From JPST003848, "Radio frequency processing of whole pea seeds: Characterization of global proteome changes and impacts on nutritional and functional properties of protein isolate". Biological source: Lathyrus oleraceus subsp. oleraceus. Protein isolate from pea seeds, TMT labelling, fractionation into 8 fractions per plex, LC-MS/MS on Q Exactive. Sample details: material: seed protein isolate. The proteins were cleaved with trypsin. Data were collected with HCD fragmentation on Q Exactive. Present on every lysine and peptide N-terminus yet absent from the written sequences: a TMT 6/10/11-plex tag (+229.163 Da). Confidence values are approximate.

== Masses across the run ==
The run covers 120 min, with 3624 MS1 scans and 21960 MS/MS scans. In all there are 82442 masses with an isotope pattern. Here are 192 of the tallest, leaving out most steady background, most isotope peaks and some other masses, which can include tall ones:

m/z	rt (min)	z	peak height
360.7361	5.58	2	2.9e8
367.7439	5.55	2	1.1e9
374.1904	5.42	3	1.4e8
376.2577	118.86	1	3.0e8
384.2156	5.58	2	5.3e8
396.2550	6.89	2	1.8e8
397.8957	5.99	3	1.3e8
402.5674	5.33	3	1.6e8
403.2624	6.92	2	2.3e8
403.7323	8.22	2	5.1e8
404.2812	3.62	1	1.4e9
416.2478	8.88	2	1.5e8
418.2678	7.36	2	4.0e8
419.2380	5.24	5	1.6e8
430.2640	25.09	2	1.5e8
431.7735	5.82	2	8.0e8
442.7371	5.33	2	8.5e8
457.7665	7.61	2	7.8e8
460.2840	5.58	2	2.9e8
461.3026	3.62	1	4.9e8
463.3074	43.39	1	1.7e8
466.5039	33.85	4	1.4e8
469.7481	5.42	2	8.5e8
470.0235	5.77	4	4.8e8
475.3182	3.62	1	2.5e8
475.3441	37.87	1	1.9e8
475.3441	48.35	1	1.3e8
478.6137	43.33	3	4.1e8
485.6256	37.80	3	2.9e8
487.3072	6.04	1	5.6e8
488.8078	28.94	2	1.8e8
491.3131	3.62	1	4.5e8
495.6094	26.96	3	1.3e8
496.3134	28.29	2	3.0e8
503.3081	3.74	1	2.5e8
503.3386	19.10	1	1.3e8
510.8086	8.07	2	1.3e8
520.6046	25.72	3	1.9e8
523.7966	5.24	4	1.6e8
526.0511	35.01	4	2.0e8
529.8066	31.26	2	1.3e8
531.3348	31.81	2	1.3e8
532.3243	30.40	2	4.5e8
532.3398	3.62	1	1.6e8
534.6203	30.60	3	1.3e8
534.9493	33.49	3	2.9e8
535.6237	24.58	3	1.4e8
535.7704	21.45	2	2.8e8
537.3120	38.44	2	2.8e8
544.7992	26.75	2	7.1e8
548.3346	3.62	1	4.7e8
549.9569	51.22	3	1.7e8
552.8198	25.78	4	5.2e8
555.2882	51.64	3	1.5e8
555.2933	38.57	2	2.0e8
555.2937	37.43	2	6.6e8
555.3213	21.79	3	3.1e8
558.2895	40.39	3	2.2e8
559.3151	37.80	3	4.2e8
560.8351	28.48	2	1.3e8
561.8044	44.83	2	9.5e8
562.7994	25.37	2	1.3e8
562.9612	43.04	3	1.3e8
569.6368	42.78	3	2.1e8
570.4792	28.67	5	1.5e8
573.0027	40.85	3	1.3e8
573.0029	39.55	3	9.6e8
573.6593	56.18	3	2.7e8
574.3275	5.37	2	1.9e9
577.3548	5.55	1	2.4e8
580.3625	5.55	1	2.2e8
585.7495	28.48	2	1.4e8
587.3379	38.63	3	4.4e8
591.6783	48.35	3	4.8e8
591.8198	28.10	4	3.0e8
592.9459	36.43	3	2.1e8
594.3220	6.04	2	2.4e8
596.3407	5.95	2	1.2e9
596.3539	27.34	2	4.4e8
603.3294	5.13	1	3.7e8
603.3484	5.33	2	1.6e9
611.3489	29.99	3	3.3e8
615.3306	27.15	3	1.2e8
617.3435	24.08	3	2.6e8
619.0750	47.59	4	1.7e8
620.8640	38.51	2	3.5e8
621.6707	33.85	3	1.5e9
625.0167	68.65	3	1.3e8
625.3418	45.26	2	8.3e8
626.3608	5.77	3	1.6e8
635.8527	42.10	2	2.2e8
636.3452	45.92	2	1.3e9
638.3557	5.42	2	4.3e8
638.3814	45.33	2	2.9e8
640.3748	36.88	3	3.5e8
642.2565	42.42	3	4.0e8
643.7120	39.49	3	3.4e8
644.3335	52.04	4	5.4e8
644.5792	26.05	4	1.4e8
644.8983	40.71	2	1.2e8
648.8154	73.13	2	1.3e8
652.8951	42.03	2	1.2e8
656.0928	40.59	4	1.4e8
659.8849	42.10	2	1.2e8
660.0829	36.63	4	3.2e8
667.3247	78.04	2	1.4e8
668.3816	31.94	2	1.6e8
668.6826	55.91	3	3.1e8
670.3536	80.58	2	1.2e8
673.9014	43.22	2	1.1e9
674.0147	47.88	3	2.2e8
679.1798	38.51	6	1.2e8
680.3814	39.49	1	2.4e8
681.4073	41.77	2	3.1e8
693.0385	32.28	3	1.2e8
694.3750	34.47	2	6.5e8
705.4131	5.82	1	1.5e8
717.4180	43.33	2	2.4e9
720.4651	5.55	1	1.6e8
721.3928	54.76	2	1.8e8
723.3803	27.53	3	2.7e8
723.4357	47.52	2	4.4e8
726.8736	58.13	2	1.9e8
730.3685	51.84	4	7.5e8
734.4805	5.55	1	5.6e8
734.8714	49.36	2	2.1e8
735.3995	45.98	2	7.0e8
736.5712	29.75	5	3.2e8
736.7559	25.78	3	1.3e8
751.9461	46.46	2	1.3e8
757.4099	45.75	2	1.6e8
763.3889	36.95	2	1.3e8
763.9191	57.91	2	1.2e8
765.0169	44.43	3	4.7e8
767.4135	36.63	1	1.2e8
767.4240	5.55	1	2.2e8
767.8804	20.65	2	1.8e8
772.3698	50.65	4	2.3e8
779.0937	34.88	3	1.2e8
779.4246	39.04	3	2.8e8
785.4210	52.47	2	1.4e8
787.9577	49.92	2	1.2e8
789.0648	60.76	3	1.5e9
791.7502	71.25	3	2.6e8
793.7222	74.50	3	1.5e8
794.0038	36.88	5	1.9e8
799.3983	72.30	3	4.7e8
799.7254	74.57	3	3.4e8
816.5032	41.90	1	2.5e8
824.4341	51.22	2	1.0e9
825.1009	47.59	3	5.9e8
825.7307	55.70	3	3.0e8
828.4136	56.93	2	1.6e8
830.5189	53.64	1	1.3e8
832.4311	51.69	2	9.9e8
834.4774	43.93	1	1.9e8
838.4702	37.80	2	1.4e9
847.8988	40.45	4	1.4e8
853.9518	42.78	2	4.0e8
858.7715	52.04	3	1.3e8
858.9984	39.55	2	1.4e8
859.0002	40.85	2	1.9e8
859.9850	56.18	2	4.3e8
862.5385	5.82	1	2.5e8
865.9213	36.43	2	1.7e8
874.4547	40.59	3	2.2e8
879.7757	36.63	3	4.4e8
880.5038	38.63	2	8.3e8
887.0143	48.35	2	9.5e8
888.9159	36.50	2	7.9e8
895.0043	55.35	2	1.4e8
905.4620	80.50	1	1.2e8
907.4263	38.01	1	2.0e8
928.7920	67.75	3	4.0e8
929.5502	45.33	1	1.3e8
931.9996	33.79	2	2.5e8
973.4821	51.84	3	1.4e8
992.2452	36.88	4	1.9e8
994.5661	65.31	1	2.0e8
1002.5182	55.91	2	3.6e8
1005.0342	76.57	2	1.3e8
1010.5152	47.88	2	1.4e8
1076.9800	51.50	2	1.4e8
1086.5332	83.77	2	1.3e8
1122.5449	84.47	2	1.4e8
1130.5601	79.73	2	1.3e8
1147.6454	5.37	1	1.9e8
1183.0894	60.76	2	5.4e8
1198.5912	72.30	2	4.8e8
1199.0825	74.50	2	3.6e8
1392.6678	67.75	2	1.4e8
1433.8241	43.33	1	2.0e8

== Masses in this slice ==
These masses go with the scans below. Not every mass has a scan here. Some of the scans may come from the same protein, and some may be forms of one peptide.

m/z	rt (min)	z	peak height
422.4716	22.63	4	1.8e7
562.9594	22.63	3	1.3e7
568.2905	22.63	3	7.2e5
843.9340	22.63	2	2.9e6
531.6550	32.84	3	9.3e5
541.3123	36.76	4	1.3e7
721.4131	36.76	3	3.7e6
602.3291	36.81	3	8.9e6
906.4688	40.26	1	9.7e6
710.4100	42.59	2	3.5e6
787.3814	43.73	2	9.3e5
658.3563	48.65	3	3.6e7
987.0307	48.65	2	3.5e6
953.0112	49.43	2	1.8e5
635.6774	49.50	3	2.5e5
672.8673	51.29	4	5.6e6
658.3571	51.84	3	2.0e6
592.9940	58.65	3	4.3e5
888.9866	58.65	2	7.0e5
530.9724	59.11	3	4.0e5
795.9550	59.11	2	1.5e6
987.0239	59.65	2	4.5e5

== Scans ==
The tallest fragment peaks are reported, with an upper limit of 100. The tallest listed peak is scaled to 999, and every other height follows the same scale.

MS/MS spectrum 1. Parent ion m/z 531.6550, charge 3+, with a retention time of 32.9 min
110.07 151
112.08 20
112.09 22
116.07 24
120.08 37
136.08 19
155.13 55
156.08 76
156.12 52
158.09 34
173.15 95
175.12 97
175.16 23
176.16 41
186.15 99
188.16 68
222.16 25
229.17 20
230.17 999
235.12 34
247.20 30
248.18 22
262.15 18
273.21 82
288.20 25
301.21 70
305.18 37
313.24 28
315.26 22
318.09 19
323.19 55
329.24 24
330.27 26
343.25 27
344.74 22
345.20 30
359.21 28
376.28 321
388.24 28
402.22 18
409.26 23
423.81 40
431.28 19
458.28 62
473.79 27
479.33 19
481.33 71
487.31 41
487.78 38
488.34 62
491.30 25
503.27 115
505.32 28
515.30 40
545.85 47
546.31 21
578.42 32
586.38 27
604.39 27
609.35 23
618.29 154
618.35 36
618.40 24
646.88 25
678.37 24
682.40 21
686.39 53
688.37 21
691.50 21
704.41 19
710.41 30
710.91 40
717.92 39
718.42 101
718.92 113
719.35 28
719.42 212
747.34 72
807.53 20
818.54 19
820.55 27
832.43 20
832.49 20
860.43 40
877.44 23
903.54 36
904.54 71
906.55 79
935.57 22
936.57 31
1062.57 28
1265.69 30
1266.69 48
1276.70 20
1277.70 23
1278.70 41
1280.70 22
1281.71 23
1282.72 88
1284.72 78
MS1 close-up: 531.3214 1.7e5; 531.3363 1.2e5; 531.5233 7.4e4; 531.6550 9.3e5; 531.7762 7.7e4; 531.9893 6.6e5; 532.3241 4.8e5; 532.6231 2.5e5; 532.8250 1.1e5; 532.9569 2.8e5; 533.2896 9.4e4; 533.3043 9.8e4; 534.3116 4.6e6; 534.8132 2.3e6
Candidate: ASDDELKK
Confidence: 0.99
Annotated peaks:
whole tag	230.17
a1	273.21
b1	301.21
y1	376.28
b2	388.24
y3++	423.81
y4-H2O++	479.33
y4++	488.34
b3	503.27
y5++	545.85
b7++	609.35
b4	618.29
y7++	646.88
b5	747.34
a6	832.43
b6	860.43

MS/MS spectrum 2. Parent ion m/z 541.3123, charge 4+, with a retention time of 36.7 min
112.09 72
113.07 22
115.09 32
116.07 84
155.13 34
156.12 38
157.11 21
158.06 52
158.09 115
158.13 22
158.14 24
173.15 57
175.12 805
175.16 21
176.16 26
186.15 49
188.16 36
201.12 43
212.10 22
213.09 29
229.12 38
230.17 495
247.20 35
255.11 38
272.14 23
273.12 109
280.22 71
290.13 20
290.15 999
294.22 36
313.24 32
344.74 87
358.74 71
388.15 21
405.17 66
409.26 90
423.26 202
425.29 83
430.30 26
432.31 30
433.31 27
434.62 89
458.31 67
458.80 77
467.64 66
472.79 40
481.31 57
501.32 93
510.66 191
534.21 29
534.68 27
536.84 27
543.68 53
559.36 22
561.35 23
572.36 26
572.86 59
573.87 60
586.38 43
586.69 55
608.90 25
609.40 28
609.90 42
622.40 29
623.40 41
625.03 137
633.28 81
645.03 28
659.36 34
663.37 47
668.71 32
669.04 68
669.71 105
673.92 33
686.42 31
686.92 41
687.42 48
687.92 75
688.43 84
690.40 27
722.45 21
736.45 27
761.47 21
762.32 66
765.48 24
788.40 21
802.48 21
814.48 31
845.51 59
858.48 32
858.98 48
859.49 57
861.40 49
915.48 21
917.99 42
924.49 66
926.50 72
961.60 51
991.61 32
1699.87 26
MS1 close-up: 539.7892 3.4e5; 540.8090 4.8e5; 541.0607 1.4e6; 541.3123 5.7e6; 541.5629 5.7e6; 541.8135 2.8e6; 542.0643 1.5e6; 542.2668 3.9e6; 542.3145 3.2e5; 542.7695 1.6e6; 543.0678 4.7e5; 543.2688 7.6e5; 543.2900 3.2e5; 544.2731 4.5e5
Candidate: KEEVKVEVEDDR
Confidence: 0.99
Annotated peaks:
R-NH3 immonium	112.09
y1-H2O	157.11
y1-NH3	158.09
y1	175.12
int EV-CO	201.12
int EV	229.12
whole tag	230.17
y2-H2O	272.14
y2-NH3	273.12
y2	290.15
b1++	294.22
b2++	358.74
y3-NH3	388.15
y3	405.17
b3++	423.26
b5+++	434.62
b6+++	467.64
b4++	472.79
b7+++	510.66
y4	534.21
b8+++	543.68
b9+++	586.69
b10+++	625.03
y5	633.28
y9++	659.36
y6	762.32
b7++	765.48
y11++	788.40
b3	845.51
y7	861.40

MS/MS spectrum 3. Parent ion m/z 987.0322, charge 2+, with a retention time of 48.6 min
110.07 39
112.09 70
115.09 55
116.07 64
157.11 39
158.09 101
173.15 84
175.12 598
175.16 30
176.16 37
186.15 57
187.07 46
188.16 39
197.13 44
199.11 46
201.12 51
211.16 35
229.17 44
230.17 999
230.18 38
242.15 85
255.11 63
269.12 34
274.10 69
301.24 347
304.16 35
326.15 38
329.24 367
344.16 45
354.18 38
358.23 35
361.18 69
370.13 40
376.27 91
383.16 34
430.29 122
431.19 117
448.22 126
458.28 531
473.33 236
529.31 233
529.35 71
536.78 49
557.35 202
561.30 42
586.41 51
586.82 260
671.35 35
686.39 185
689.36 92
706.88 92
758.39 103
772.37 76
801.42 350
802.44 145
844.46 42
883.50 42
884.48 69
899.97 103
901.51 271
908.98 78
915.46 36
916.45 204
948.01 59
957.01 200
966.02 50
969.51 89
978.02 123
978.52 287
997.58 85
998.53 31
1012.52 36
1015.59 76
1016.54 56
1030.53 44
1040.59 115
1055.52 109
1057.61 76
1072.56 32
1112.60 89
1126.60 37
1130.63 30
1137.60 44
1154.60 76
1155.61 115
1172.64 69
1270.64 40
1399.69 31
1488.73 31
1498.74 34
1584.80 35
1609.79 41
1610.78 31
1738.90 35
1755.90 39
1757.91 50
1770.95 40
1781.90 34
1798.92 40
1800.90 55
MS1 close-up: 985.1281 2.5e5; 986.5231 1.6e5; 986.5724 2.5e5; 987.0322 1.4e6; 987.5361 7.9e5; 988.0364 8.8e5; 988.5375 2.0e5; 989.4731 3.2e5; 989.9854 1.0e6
Candidate: VEVEDDRVLQISGER
Confidence: 0.99
Annotated peaks:
R-NH3 immonium	112.09
y1-H2O	157.11
y1-NH3	158.09
y1	175.12
int GE	187.07
int IS	201.12
whole tag	230.17
int LQ	242.15
int SGE	274.10
a1	301.24
y2	304.16
b1	329.24
y3-NH3	344.16
y3	361.18
a2	430.29
y4-NH3	431.19
y4	448.22
b2	458.28
y9++	529.31
a3	529.35
b7++	536.78
b3	557.35
y5	561.30
y10++	586.82
y6-H2O	671.35
b4	686.39
y6	689.36
b10++	706.88
y13++	758.39
b5	801.42
y7	802.44
y8-H2O	883.50
y8-NH3	884.48
b14++	899.97
y8	901.51
b6	916.45
prec-H2O++	978.02
prec-NH3++	978.52
y9-NH3	1040.59
b7-NH3	1055.52
y9	1057.61
b7	1072.56
b8-NH3	1154.60
y10-NH3	1155.61
y10	1172.64
y11-NH3	1270.64
y12-NH3	1399.69
y13-NH3	1498.74
b14-NH3	1781.90

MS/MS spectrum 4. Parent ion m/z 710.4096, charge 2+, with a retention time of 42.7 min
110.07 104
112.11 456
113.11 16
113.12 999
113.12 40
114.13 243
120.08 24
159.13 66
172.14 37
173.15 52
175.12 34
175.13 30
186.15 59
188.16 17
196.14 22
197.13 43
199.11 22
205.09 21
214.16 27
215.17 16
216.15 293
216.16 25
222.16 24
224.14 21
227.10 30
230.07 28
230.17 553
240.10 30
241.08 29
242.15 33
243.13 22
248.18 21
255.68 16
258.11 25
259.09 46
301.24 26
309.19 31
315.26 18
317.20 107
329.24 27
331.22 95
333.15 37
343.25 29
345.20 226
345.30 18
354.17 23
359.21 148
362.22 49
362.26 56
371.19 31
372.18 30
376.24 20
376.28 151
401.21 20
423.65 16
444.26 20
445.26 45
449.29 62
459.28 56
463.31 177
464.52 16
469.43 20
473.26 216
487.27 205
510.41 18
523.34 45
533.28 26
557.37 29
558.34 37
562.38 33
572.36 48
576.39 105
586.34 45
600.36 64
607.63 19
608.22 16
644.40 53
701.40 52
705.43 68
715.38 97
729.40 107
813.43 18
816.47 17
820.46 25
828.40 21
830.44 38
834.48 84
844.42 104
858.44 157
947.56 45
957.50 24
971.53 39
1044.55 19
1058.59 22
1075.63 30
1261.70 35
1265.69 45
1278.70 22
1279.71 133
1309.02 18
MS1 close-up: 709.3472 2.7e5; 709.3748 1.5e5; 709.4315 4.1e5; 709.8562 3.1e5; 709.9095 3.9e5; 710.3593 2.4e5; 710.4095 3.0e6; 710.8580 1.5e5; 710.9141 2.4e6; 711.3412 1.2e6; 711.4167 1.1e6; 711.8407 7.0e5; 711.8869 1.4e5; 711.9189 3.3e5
Candidate: DQIEELSK
Confidence: 0.99
Annotated peaks:
whole tag	230.17
a1	317.20
b1	345.20
int IEE-H2O	354.17
int QIE	371.19
int IEE	372.18
y1	376.28
a2	445.26
y2	463.31
b2	473.26
a3	558.34
y3	576.39
b3	586.34
prec-H2O++	701.40
y4	705.43
b4	715.38
y5-H2O	816.47
y5	834.48
b5	844.42
y6	947.56
b6	957.50
b7	1044.55
y7-NH3	1058.59
y7	1075.63

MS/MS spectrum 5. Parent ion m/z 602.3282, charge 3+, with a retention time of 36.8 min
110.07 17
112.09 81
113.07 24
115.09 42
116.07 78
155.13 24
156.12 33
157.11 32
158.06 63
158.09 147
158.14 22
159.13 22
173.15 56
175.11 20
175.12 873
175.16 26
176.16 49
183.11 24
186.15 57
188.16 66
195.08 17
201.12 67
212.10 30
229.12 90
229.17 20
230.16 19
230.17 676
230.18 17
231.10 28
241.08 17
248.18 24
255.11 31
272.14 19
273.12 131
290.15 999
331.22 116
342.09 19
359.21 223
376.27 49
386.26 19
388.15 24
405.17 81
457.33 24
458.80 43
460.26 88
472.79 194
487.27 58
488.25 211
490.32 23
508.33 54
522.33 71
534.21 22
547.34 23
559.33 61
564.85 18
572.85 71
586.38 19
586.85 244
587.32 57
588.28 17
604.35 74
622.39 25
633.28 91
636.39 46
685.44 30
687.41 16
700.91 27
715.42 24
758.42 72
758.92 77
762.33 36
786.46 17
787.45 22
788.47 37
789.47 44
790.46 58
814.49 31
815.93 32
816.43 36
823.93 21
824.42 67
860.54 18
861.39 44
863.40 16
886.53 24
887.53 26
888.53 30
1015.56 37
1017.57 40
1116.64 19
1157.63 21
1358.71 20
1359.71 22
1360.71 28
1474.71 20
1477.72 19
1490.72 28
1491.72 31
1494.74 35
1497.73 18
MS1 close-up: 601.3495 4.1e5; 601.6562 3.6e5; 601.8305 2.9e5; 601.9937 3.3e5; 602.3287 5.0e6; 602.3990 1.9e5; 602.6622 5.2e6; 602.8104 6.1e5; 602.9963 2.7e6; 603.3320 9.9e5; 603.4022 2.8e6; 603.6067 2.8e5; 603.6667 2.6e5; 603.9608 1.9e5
Against scan 2, the neutral mass is about 357.26 Da lighter. Shared peaks include scan 2's y1, y2, y3, y4, y5, y6 and y7. Moved by the same mass, divided by the ion's charge: scan 2's b3 to 488.25 (b2 here), b7++ to 586.85 (b6++ here).
Candidate: EEVKVEVEDDR
Confidence: 0.99
Annotated peaks:
R-NH3 immonium	112.09
y1-H2O	157.11
y1-NH3	158.09
y1	175.12
int EV-CO	201.12
int EV	229.12
whole tag	230.17
y2-H2O	272.14
y2-NH3	273.12
y2	290.15
a1	331.22
b1	359.21
y3-NH3	388.15
y3	405.17
int VK	457.33
a2	460.26
b4++	472.79
b2	488.25
b5++	522.33
y4	534.21
a3	559.33
int EVK	586.38
b6++	586.85
b3	587.32
y5	633.28
b7++	636.39
int EVKV	685.44
b8++	700.91
b9++	758.42
b9++ isotope	758.92
y6	762.33
b10++	815.93
b10++ isotope	816.43
y7	861.39

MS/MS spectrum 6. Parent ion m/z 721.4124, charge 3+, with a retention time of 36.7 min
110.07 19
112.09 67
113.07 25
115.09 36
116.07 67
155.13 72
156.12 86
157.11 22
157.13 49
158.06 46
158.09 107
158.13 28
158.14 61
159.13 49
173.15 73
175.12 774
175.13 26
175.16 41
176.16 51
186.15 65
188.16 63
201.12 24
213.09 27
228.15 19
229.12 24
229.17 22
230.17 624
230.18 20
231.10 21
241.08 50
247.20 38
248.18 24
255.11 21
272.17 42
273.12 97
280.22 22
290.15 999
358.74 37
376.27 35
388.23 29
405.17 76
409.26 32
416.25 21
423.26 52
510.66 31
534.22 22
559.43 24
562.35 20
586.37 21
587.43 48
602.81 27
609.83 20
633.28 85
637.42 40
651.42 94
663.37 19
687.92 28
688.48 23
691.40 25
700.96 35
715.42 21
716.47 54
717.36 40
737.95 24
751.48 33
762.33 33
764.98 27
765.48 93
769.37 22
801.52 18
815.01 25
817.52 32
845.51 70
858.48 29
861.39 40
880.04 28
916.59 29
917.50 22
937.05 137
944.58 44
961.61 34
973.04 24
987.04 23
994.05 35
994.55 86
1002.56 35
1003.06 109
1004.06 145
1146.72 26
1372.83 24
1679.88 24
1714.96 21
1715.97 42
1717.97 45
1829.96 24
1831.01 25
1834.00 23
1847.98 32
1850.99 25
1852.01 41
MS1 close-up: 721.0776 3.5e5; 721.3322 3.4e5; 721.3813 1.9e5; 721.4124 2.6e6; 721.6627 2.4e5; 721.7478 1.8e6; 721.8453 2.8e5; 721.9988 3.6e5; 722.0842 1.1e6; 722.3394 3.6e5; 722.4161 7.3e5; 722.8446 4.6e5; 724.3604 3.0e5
The same neutral mass as scan 2, at another charge and at about the same time. The peaks in common include that scan's b7++, y1, y2, y3, y4, y5, y6 and y7.
Candidate: KEEVKVEVEDDR
Confidence: 0.99
Annotated peaks:
R-NH3 immonium	112.09
y1-H2O	157.11
y1-NH3	158.09
y1	175.12
int EV-CO	201.12
int EV	229.12
whole tag	230.17
y2-NH3	273.12
y2	290.15
b2++	358.74
y3	405.17
b3++	423.26
y4	534.22
a1	559.43
int EVK	586.37
b1	587.43
y8++	609.83
y5	633.28
b5++	651.42
a2	688.48
b6++	700.96
prec-H2O+++	715.42
b2	716.47
y6	762.33
b7++	765.48
b8++	815.01
a3	817.52
b3	845.51
y7	861.39
a4	916.59
b10++	937.05
b4	944.58
b11++	994.55

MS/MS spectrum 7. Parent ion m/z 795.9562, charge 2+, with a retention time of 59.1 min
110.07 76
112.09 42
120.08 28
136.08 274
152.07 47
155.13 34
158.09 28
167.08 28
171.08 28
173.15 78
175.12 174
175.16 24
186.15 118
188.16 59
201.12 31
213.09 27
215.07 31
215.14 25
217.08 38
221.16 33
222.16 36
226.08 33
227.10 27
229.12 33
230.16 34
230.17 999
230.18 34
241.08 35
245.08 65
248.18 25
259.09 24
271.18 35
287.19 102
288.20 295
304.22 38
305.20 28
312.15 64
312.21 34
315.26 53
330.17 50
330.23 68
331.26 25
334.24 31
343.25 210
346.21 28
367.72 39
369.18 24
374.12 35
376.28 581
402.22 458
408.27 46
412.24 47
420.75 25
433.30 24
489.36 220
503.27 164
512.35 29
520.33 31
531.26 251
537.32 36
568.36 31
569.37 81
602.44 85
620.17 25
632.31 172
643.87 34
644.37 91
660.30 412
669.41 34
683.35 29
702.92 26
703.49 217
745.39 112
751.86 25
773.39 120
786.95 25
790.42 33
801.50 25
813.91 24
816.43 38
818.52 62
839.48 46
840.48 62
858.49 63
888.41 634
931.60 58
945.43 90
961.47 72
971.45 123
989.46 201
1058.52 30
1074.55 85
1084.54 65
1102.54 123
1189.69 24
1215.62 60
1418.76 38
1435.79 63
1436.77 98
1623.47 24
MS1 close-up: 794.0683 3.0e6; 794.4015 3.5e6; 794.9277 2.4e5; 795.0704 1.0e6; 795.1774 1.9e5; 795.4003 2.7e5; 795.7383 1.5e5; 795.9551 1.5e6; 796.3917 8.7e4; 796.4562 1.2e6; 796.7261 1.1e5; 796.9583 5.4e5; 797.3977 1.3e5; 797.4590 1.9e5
Candidate: GDEELDTLIK
Confidence: 0.99
Annotated peaks:
int LD-CO	201.12
int TL	215.14
int DT	217.08
int LD	229.12
whole tag	230.17
int EE-H2O	241.08
int DE	245.08
int EE	259.09
b1	287.19
int LDT-H2O	312.15
int LDT	330.17
int DEE	374.12
y1	376.28
b2	402.22
y2	489.36
a3	503.27
b3	531.26
y3	602.44
a4	632.31
b4	660.30
y4	703.49
a5	745.39
b5	773.39
prec-H2O++	786.95
y5-NH3	801.50
y5	818.52
b6	888.41
y6	931.60
a7	961.47
b7-H2O	971.45
b7	989.46
a8	1074.55
b8-H2O	1084.54
b8	1102.54
y8	1189.69
b9	1215.62

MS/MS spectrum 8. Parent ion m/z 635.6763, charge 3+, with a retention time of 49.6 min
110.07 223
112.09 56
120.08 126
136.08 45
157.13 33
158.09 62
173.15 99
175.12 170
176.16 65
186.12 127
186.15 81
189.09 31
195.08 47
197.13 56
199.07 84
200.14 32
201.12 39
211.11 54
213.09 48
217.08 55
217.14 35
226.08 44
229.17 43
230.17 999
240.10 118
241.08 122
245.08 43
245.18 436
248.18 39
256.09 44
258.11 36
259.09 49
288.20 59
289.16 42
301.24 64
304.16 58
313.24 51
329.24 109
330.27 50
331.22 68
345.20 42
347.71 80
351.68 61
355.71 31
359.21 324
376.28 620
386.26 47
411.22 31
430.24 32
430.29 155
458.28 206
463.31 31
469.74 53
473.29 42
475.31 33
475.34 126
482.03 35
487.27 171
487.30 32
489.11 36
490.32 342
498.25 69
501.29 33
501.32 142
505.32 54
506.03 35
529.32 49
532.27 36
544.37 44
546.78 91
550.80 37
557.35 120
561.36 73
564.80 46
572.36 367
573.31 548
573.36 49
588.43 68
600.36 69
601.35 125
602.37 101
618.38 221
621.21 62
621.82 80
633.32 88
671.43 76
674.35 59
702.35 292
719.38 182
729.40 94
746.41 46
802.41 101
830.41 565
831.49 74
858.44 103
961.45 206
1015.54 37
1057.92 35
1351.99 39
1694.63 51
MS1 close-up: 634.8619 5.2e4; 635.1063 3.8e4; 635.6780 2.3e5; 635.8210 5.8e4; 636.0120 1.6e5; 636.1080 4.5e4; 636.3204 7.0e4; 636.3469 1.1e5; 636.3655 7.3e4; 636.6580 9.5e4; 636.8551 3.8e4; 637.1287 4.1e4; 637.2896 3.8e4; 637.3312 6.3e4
Candidate: EVDEQMINVQNK
Confidence: 0.99
Annotated peaks:
whole tag	230.17
a1	331.22
b1	359.21
y1	376.28
a2	430.29
b2	458.28
y2-NH3	473.29
y2	490.32
b3	573.31
y3-H2O	600.36
y3-NH3	601.35
y3	618.38
a4	674.35
b4	702.35
a5	802.41
b5	830.41
y5	831.49
b6	961.45

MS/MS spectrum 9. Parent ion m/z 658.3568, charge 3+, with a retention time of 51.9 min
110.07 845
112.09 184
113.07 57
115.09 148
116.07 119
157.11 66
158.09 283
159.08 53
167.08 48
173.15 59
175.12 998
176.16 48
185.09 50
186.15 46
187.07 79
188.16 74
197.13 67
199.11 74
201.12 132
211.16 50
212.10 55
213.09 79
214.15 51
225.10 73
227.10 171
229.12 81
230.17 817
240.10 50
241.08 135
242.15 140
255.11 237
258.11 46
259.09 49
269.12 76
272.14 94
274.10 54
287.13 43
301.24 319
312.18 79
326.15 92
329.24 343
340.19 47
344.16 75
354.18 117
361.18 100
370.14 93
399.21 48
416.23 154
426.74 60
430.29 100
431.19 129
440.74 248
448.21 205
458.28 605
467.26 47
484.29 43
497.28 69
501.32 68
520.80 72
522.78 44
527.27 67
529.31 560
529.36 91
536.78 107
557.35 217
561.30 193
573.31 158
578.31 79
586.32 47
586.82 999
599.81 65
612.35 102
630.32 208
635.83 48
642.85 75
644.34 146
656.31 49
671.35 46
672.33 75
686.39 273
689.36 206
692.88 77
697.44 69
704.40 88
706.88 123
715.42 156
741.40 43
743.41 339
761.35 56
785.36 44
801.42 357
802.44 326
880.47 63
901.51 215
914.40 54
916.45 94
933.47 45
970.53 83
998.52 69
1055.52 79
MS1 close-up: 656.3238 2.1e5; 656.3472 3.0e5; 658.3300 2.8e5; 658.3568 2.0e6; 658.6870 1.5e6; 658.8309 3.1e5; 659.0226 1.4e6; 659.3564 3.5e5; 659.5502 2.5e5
The same neutral mass as scan 3, at another charge, but 3 min later. Shared peaks include scan 3's y3, y4, y5, y6, y7, y8, y9++ and y10++.
Candidate: VEVEDDRVLQISGER
Confidence: 0.99
Annotated peaks:
R-NH3 immonium	112.09
y1-H2O	157.11
y1-NH3	158.09
int GE-CO	159.08
y1	175.12
int GE	187.07
int IS	201.12
int LQ-CO	214.15
int EV	229.12
whole tag	230.17
int LQ	242.15
int DR	272.14
int SGE	274.10
y2-NH3	287.13
a1	301.24
b1	329.24
y3-NH3	344.16
y3	361.18
a2	430.29
y4-NH3	431.19
y4	448.21
b2	458.28
int DRVL	484.29
y9-NH3++	520.80
y9++	529.31
a3	529.36
b7++	536.78
b3	557.35
y5	561.30
y10-NH3++	578.31
b8++	586.32
y10++	586.82
y11-NH3++	635.83
b9++	642.85
y11++	644.34
y6-H2O	671.35
y6-NH3	672.33
b4	686.39
y6	689.36
b10++	706.88
b5	801.42
y7	802.44
y8	901.51
b6	916.45
b7-NH3	1055.52

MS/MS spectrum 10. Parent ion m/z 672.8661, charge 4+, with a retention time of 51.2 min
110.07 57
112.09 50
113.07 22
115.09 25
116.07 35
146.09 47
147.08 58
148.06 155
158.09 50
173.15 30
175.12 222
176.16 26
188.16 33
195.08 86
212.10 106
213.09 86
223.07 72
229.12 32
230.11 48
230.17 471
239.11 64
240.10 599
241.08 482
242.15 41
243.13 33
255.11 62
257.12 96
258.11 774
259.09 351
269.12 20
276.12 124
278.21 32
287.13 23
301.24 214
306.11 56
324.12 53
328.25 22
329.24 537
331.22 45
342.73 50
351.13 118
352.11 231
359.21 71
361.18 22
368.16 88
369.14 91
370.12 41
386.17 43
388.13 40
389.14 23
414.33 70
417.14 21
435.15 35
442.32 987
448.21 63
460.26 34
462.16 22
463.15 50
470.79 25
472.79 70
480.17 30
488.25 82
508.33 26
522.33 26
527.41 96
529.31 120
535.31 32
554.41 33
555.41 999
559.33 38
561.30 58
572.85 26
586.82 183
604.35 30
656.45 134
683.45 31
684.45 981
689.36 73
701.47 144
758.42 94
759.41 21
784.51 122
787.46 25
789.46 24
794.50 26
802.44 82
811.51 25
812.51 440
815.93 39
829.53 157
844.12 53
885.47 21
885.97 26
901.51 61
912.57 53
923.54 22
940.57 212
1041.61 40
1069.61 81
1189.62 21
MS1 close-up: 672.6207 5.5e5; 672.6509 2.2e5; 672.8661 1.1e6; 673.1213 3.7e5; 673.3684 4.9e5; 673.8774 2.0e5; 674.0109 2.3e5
Candidate: EEVKVEVEDDRVLQISGER via the M+1 peak
Confidence: 0.35
Annotated peaks:
R-NH3 immonium	112.09
y1-NH3	158.09
y1	175.12
whole tag	230.17
y2-NH3	287.13
a1	331.22
b1	359.21
y3	361.18
y4	448.21
a2	460.26
b4++	472.79
b2	488.25
b5++	522.33
y9++	529.31
a3	559.33
y5	561.30
y10++	586.82
y6	689.36
b9++	758.42
y7	802.44
b10++	815.93
b11-NH3++	885.47
b11-NH3++ isotope	885.97
y8	901.51

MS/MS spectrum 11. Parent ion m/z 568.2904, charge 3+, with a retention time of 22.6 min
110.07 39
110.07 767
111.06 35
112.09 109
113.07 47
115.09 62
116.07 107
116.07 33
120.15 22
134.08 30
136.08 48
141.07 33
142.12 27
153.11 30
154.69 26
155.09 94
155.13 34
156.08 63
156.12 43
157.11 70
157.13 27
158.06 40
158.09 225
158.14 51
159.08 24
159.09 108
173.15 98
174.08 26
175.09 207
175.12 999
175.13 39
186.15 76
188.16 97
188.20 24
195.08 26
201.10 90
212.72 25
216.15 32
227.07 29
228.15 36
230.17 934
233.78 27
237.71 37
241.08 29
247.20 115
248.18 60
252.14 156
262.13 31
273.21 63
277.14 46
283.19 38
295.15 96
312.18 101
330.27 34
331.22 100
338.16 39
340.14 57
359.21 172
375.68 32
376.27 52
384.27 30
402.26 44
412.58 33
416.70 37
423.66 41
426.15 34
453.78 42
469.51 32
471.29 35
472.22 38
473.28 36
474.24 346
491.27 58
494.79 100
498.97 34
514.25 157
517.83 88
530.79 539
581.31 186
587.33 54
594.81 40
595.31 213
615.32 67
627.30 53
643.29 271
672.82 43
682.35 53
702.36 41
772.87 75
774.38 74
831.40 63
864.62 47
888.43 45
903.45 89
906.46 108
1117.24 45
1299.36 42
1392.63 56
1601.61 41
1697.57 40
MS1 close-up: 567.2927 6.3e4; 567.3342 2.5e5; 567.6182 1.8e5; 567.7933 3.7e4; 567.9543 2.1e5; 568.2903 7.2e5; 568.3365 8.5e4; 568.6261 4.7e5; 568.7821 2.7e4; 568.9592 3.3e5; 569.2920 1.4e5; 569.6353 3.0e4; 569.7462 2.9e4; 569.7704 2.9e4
Candidate: EDKNDEW(+15.99)HR
Confidence: 0.75
Annotated peaks:
H immonium	110.07
R-NH3 immonium	112.09
y1-H2O	157.11
y1-NH3	158.09
W immonium	159.09
y1	175.12
whole tag	230.17
y2-NH3	295.15
y2	312.18
a1	331.22
int W(+15.99)H	340.14
b1	359.21
b4++	473.28
b2	474.24
y3	514.25
b5++	530.79
int DKN	587.33
b6++	595.31
y7++	615.32
y4	643.29
y8++	672.82
int DKND	702.36

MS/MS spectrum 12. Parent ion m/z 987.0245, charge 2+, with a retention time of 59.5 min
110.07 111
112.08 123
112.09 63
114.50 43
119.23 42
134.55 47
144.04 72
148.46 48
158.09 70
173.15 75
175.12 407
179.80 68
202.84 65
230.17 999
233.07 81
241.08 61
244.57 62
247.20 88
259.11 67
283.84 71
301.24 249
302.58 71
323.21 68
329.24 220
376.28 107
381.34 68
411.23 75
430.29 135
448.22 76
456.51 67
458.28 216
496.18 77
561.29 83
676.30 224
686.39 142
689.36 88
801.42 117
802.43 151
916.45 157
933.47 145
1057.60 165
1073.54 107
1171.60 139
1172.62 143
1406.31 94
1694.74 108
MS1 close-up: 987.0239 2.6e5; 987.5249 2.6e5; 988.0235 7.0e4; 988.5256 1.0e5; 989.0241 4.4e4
Same neutral mass as scan 9, in a different charge state, but 8 min later. Recurring here: that scan's b4, b5, b6, y1, y4, y5, y6 and y7.
Candidate: VEVEDDRVLQISGER
Confidence: 0.90
Annotated peaks:
R-NH3 immonium	112.09
y1-NH3	158.09
y1	175.12
whole tag	230.17
a1	301.24
b1	329.24
a2	430.29
y4	448.22
b2	458.28
y5	561.29
b4	686.39
y6	689.36
b5	801.42
y7	802.43
b6	916.45
y9	1057.60
b8	1171.60
y10	1172.62

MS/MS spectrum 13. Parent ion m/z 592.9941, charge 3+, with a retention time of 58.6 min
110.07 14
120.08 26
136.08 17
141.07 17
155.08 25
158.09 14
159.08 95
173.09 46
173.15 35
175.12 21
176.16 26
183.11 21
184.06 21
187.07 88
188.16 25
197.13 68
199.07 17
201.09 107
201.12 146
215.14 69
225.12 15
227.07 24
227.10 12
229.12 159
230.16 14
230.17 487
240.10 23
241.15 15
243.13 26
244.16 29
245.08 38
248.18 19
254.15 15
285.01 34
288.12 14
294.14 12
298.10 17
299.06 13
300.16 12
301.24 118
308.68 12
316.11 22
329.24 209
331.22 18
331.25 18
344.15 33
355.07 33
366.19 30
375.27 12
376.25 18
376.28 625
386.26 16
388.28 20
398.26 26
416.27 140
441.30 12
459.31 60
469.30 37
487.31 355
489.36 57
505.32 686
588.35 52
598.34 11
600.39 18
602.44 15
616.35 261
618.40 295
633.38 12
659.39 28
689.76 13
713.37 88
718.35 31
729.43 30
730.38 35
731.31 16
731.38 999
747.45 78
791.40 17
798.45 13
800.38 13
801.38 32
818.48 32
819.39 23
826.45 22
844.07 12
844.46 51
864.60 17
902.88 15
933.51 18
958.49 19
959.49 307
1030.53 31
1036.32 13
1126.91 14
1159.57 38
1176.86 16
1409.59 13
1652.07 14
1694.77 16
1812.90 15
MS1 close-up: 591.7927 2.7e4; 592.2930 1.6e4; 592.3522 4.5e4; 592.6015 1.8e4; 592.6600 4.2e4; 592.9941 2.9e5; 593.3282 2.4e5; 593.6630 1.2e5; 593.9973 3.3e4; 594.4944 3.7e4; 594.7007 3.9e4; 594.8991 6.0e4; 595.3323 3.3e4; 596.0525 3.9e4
Candidate: VSAEDLDAELEK
Confidence: 0.99
Annotated peaks:
int SA-H2O	141.07
int SA	159.08
int AE-CO	173.09
int DA	187.07
int AE	201.09
int DL-CO	201.12
int EL-CO	215.14
int EL-H2O	225.12
int ED-H2O	227.07
int DL	229.12
whole tag	230.17
int EL	243.13
y2-H2O++	244.16
int ED	245.08
int SAE	288.12
int AED-H2O	298.10
int LDA	300.16
a1	301.24
int AED	316.11
b1	329.24
int DLD	344.15
y1	376.28
a2	388.28
b2-H2O	398.26
b2	416.27
a3	459.31
b3-H2O	469.30
b3	487.31
y2	505.32
a4	588.35
b4-H2O	598.34
y3-H2O	600.39
b4	616.35
y3	618.40
b5-H2O	713.37
y4-H2O	729.43
b5	731.38
y4	747.45
y5	818.48
b6-H2O	826.45
b6	844.46
y6	933.51
b7	959.49
b8	1030.53
b9	1159.57

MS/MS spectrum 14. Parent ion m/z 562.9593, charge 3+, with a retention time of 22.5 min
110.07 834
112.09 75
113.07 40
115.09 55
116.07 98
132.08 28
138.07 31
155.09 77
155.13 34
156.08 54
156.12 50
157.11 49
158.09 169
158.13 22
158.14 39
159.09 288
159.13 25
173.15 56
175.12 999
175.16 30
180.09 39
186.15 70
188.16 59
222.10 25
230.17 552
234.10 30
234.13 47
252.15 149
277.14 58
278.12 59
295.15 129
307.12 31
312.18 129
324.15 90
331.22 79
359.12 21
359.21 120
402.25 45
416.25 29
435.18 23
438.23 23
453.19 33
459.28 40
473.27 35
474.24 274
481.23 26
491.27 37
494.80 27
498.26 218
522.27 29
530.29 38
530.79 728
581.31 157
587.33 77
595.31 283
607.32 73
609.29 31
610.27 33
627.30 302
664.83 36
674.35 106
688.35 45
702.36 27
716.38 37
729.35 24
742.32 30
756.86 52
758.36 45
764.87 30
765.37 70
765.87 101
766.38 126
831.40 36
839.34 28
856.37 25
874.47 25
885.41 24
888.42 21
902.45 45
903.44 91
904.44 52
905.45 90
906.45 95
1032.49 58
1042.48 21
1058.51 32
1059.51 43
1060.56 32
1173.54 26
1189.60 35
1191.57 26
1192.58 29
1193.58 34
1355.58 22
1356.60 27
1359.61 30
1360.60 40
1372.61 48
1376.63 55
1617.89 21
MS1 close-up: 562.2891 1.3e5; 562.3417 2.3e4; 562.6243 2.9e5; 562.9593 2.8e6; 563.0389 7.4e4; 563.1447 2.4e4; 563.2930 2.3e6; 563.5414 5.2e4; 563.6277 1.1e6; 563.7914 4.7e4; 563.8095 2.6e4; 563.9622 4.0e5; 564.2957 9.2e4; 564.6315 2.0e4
Candidate: EDKNDEWHR
Confidence: 0.99
Annotated peaks:
H immonium	110.07
R-NH3 immonium	112.09
y1-H2O	157.11
y1-NH3	158.09
W immonium	159.09
y1	175.12
whole tag	230.17
y2-NH3	295.15
y2	312.18
int WH	324.15
a1	331.22
int NDE	359.12
b1	359.21
b3++	416.25
int EWH-H2O	435.18
int EWH	453.19
b4++	473.27
b2	474.24
y3-NH3	481.23
y3	498.26
b5-NH3++	522.27
b5++	530.79
int DKN	587.33
b6++	595.31
y7++	607.32
y4-H2O	609.29
y4-NH3	610.27
y4	627.30
y8++	664.83
b7++	688.35
int DKND	702.36
int KNDE	716.38
y5	742.32
y6-NH3	839.34
y6	856.37
b5	1060.56
b6	1189.60

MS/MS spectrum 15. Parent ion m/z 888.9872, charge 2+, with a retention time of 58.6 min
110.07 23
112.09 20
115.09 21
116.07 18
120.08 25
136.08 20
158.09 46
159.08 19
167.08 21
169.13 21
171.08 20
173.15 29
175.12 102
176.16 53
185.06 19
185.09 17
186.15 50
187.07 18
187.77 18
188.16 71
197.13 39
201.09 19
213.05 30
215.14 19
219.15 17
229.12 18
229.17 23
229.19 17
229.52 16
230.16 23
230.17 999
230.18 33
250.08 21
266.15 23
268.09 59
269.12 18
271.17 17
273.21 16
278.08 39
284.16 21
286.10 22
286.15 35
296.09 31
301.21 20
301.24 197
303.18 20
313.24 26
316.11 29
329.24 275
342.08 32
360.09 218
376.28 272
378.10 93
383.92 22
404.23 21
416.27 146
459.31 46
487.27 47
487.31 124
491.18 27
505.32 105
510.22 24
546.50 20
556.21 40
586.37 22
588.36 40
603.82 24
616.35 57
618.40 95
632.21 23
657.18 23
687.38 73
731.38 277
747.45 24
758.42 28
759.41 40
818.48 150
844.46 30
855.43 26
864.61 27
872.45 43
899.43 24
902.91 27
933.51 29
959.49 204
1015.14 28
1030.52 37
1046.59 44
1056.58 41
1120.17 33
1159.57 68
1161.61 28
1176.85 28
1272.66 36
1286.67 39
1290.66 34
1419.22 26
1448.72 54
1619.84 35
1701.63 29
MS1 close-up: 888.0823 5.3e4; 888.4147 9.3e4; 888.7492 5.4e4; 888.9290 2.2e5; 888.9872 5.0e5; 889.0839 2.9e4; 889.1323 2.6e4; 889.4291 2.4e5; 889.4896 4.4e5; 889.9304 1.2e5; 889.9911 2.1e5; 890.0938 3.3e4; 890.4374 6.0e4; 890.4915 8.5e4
Same neutral mass as scan 13, in a different charge state and at about the same time. Shared peaks include that scan's b8, b9, y1, y2, y3, y4, y5 and y6.
Candidate: VSAEDLDAELEK
Confidence: 0.99
Annotated peaks:
whole tag	230.17
a1	301.24
int AED	316.11
b1	329.24
y1	376.28
b2	416.27
a3	459.31
b3	487.31
y2	505.32
a4	588.36
b4	616.35
y3	618.40
b5	731.38
y4	747.45
y5	818.48
b6	844.46
y6	933.51
b7	959.49
b8	1030.52
y7	1046.59
b9	1159.57
y8	1161.61
b10	1272.66
y9	1290.66
y11	1448.72

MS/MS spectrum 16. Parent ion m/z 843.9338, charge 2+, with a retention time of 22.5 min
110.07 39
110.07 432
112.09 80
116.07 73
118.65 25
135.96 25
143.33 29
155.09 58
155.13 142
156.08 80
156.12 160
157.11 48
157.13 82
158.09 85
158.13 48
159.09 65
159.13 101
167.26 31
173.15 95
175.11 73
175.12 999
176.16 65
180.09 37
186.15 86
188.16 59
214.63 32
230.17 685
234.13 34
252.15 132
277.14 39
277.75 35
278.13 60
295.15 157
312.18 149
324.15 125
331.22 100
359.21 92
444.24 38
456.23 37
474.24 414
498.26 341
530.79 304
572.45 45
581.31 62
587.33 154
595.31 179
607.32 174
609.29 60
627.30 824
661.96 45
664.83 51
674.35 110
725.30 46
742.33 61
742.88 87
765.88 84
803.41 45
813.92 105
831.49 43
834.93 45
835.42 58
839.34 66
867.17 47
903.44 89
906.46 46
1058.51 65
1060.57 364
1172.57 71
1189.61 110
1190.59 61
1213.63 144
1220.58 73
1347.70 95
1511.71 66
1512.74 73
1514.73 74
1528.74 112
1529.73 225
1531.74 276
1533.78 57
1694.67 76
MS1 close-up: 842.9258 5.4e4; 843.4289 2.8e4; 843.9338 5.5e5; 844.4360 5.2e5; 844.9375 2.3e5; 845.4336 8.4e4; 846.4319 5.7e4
The same neutral mass as scan 14, in a different charge state and at about the same time. Shared peaks include scan 14's b6++, y1, y2, y3, y4, y5, y7++ and y8++.
Candidate: EDKNDEWHR
Confidence: 0.99
Annotated peaks:
H immonium	110.07
R-NH3 immonium	112.09
y1-H2O	157.11
y1-NH3	158.09
W immonium	159.09
y1	175.12
whole tag	230.17
y2-NH3	295.15
y2	312.18
int WH	324.15
a1	331.22
b1	359.21
b2-H2O	456.23
b2	474.24
y3	498.26
b5++	530.79
int DKN	587.33
b6++	595.31
y7++	607.32
y4-H2O	609.29
y4	627.30
y8++	664.83
y5-NH3	725.30
y5	742.33
b3	831.49
prec-H2O++	834.93
prec-NH3++	835.42
y6-NH3	839.34
b5	1060.57
b6	1189.61
y7	1213.63
b8	1512.74

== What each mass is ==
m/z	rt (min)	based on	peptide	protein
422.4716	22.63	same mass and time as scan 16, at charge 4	EDKNDEWHR	Heat shock protein (Q8H1A6)
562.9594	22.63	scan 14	EDKNDEWHR	Heat shock protein (Q8H1A6)
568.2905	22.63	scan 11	EDKNDEW(+15.99)HR (uncertain)	Heat shock protein (Q8H1A6), if the peptide is right
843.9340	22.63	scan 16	EDKNDEWHR	Heat shock protein (Q8H1A6)
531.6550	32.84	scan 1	ASDDELKK	aminopyrimidine aminohydrolase (A0A9D4X6Q6)
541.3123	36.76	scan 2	KEEVKVEVEDDR	Heat shock protein (Q8H1A6)
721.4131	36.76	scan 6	KEEVKVEVEDDR	Heat shock protein (Q8H1A6)
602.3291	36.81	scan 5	EEVKVEVEDDR	Heat shock protein (Q8H1A6)
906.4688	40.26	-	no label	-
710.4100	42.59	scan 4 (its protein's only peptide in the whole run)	DQIEELSK	Provicilin (P02854) (rests on one peptide)
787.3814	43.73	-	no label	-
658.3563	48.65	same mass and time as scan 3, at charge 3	VEVEDDRVLQISGER	Heat shock protein (Q8H1A6)
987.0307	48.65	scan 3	VEVEDDRVLQISGER	Heat shock protein (Q8H1A6)
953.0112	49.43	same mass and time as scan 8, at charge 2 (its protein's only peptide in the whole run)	EVDEQMINVQNK	TUBB3 (rests on one peptide)
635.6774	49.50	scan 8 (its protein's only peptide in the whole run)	EVDEQMINVQNK	TUBB3 (rests on one peptide)
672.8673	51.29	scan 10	EEVKVEVEDDRVLQISGER via the M+1 peak (only a guess)	Heat shock protein (Q8H1A6), if the peptide is right
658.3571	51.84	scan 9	VEVEDDRVLQISGER	Heat shock protein (Q8H1A6)
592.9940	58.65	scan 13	VSAEDLDAELEK	THO complex subunit 4A (A0A9D4VV41)
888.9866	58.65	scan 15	VSAEDLDAELEK	THO complex subunit 4A (A0A9D4VV41)
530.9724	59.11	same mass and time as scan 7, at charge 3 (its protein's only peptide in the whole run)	GDEELDTLIK	Histone H2A (A0A9D5AR46) (rests on one peptide)
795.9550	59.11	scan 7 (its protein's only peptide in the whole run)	GDEELDTLIK	Histone H2A (A0A9D5AR46) (rests on one peptide)
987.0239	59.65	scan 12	VEVEDDRVLQISGER	Heat shock protein (Q8H1A6)

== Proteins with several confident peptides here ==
- Scans 2, 3, 5, 6, 9, 12, 14 and 16: 4 peptides of Heat shock protein (KIW84_072960, Q8H1A6). These scans cover residues 73-92 and 97-105 of its 158 residues. Scans 10 and 11 may belong here too.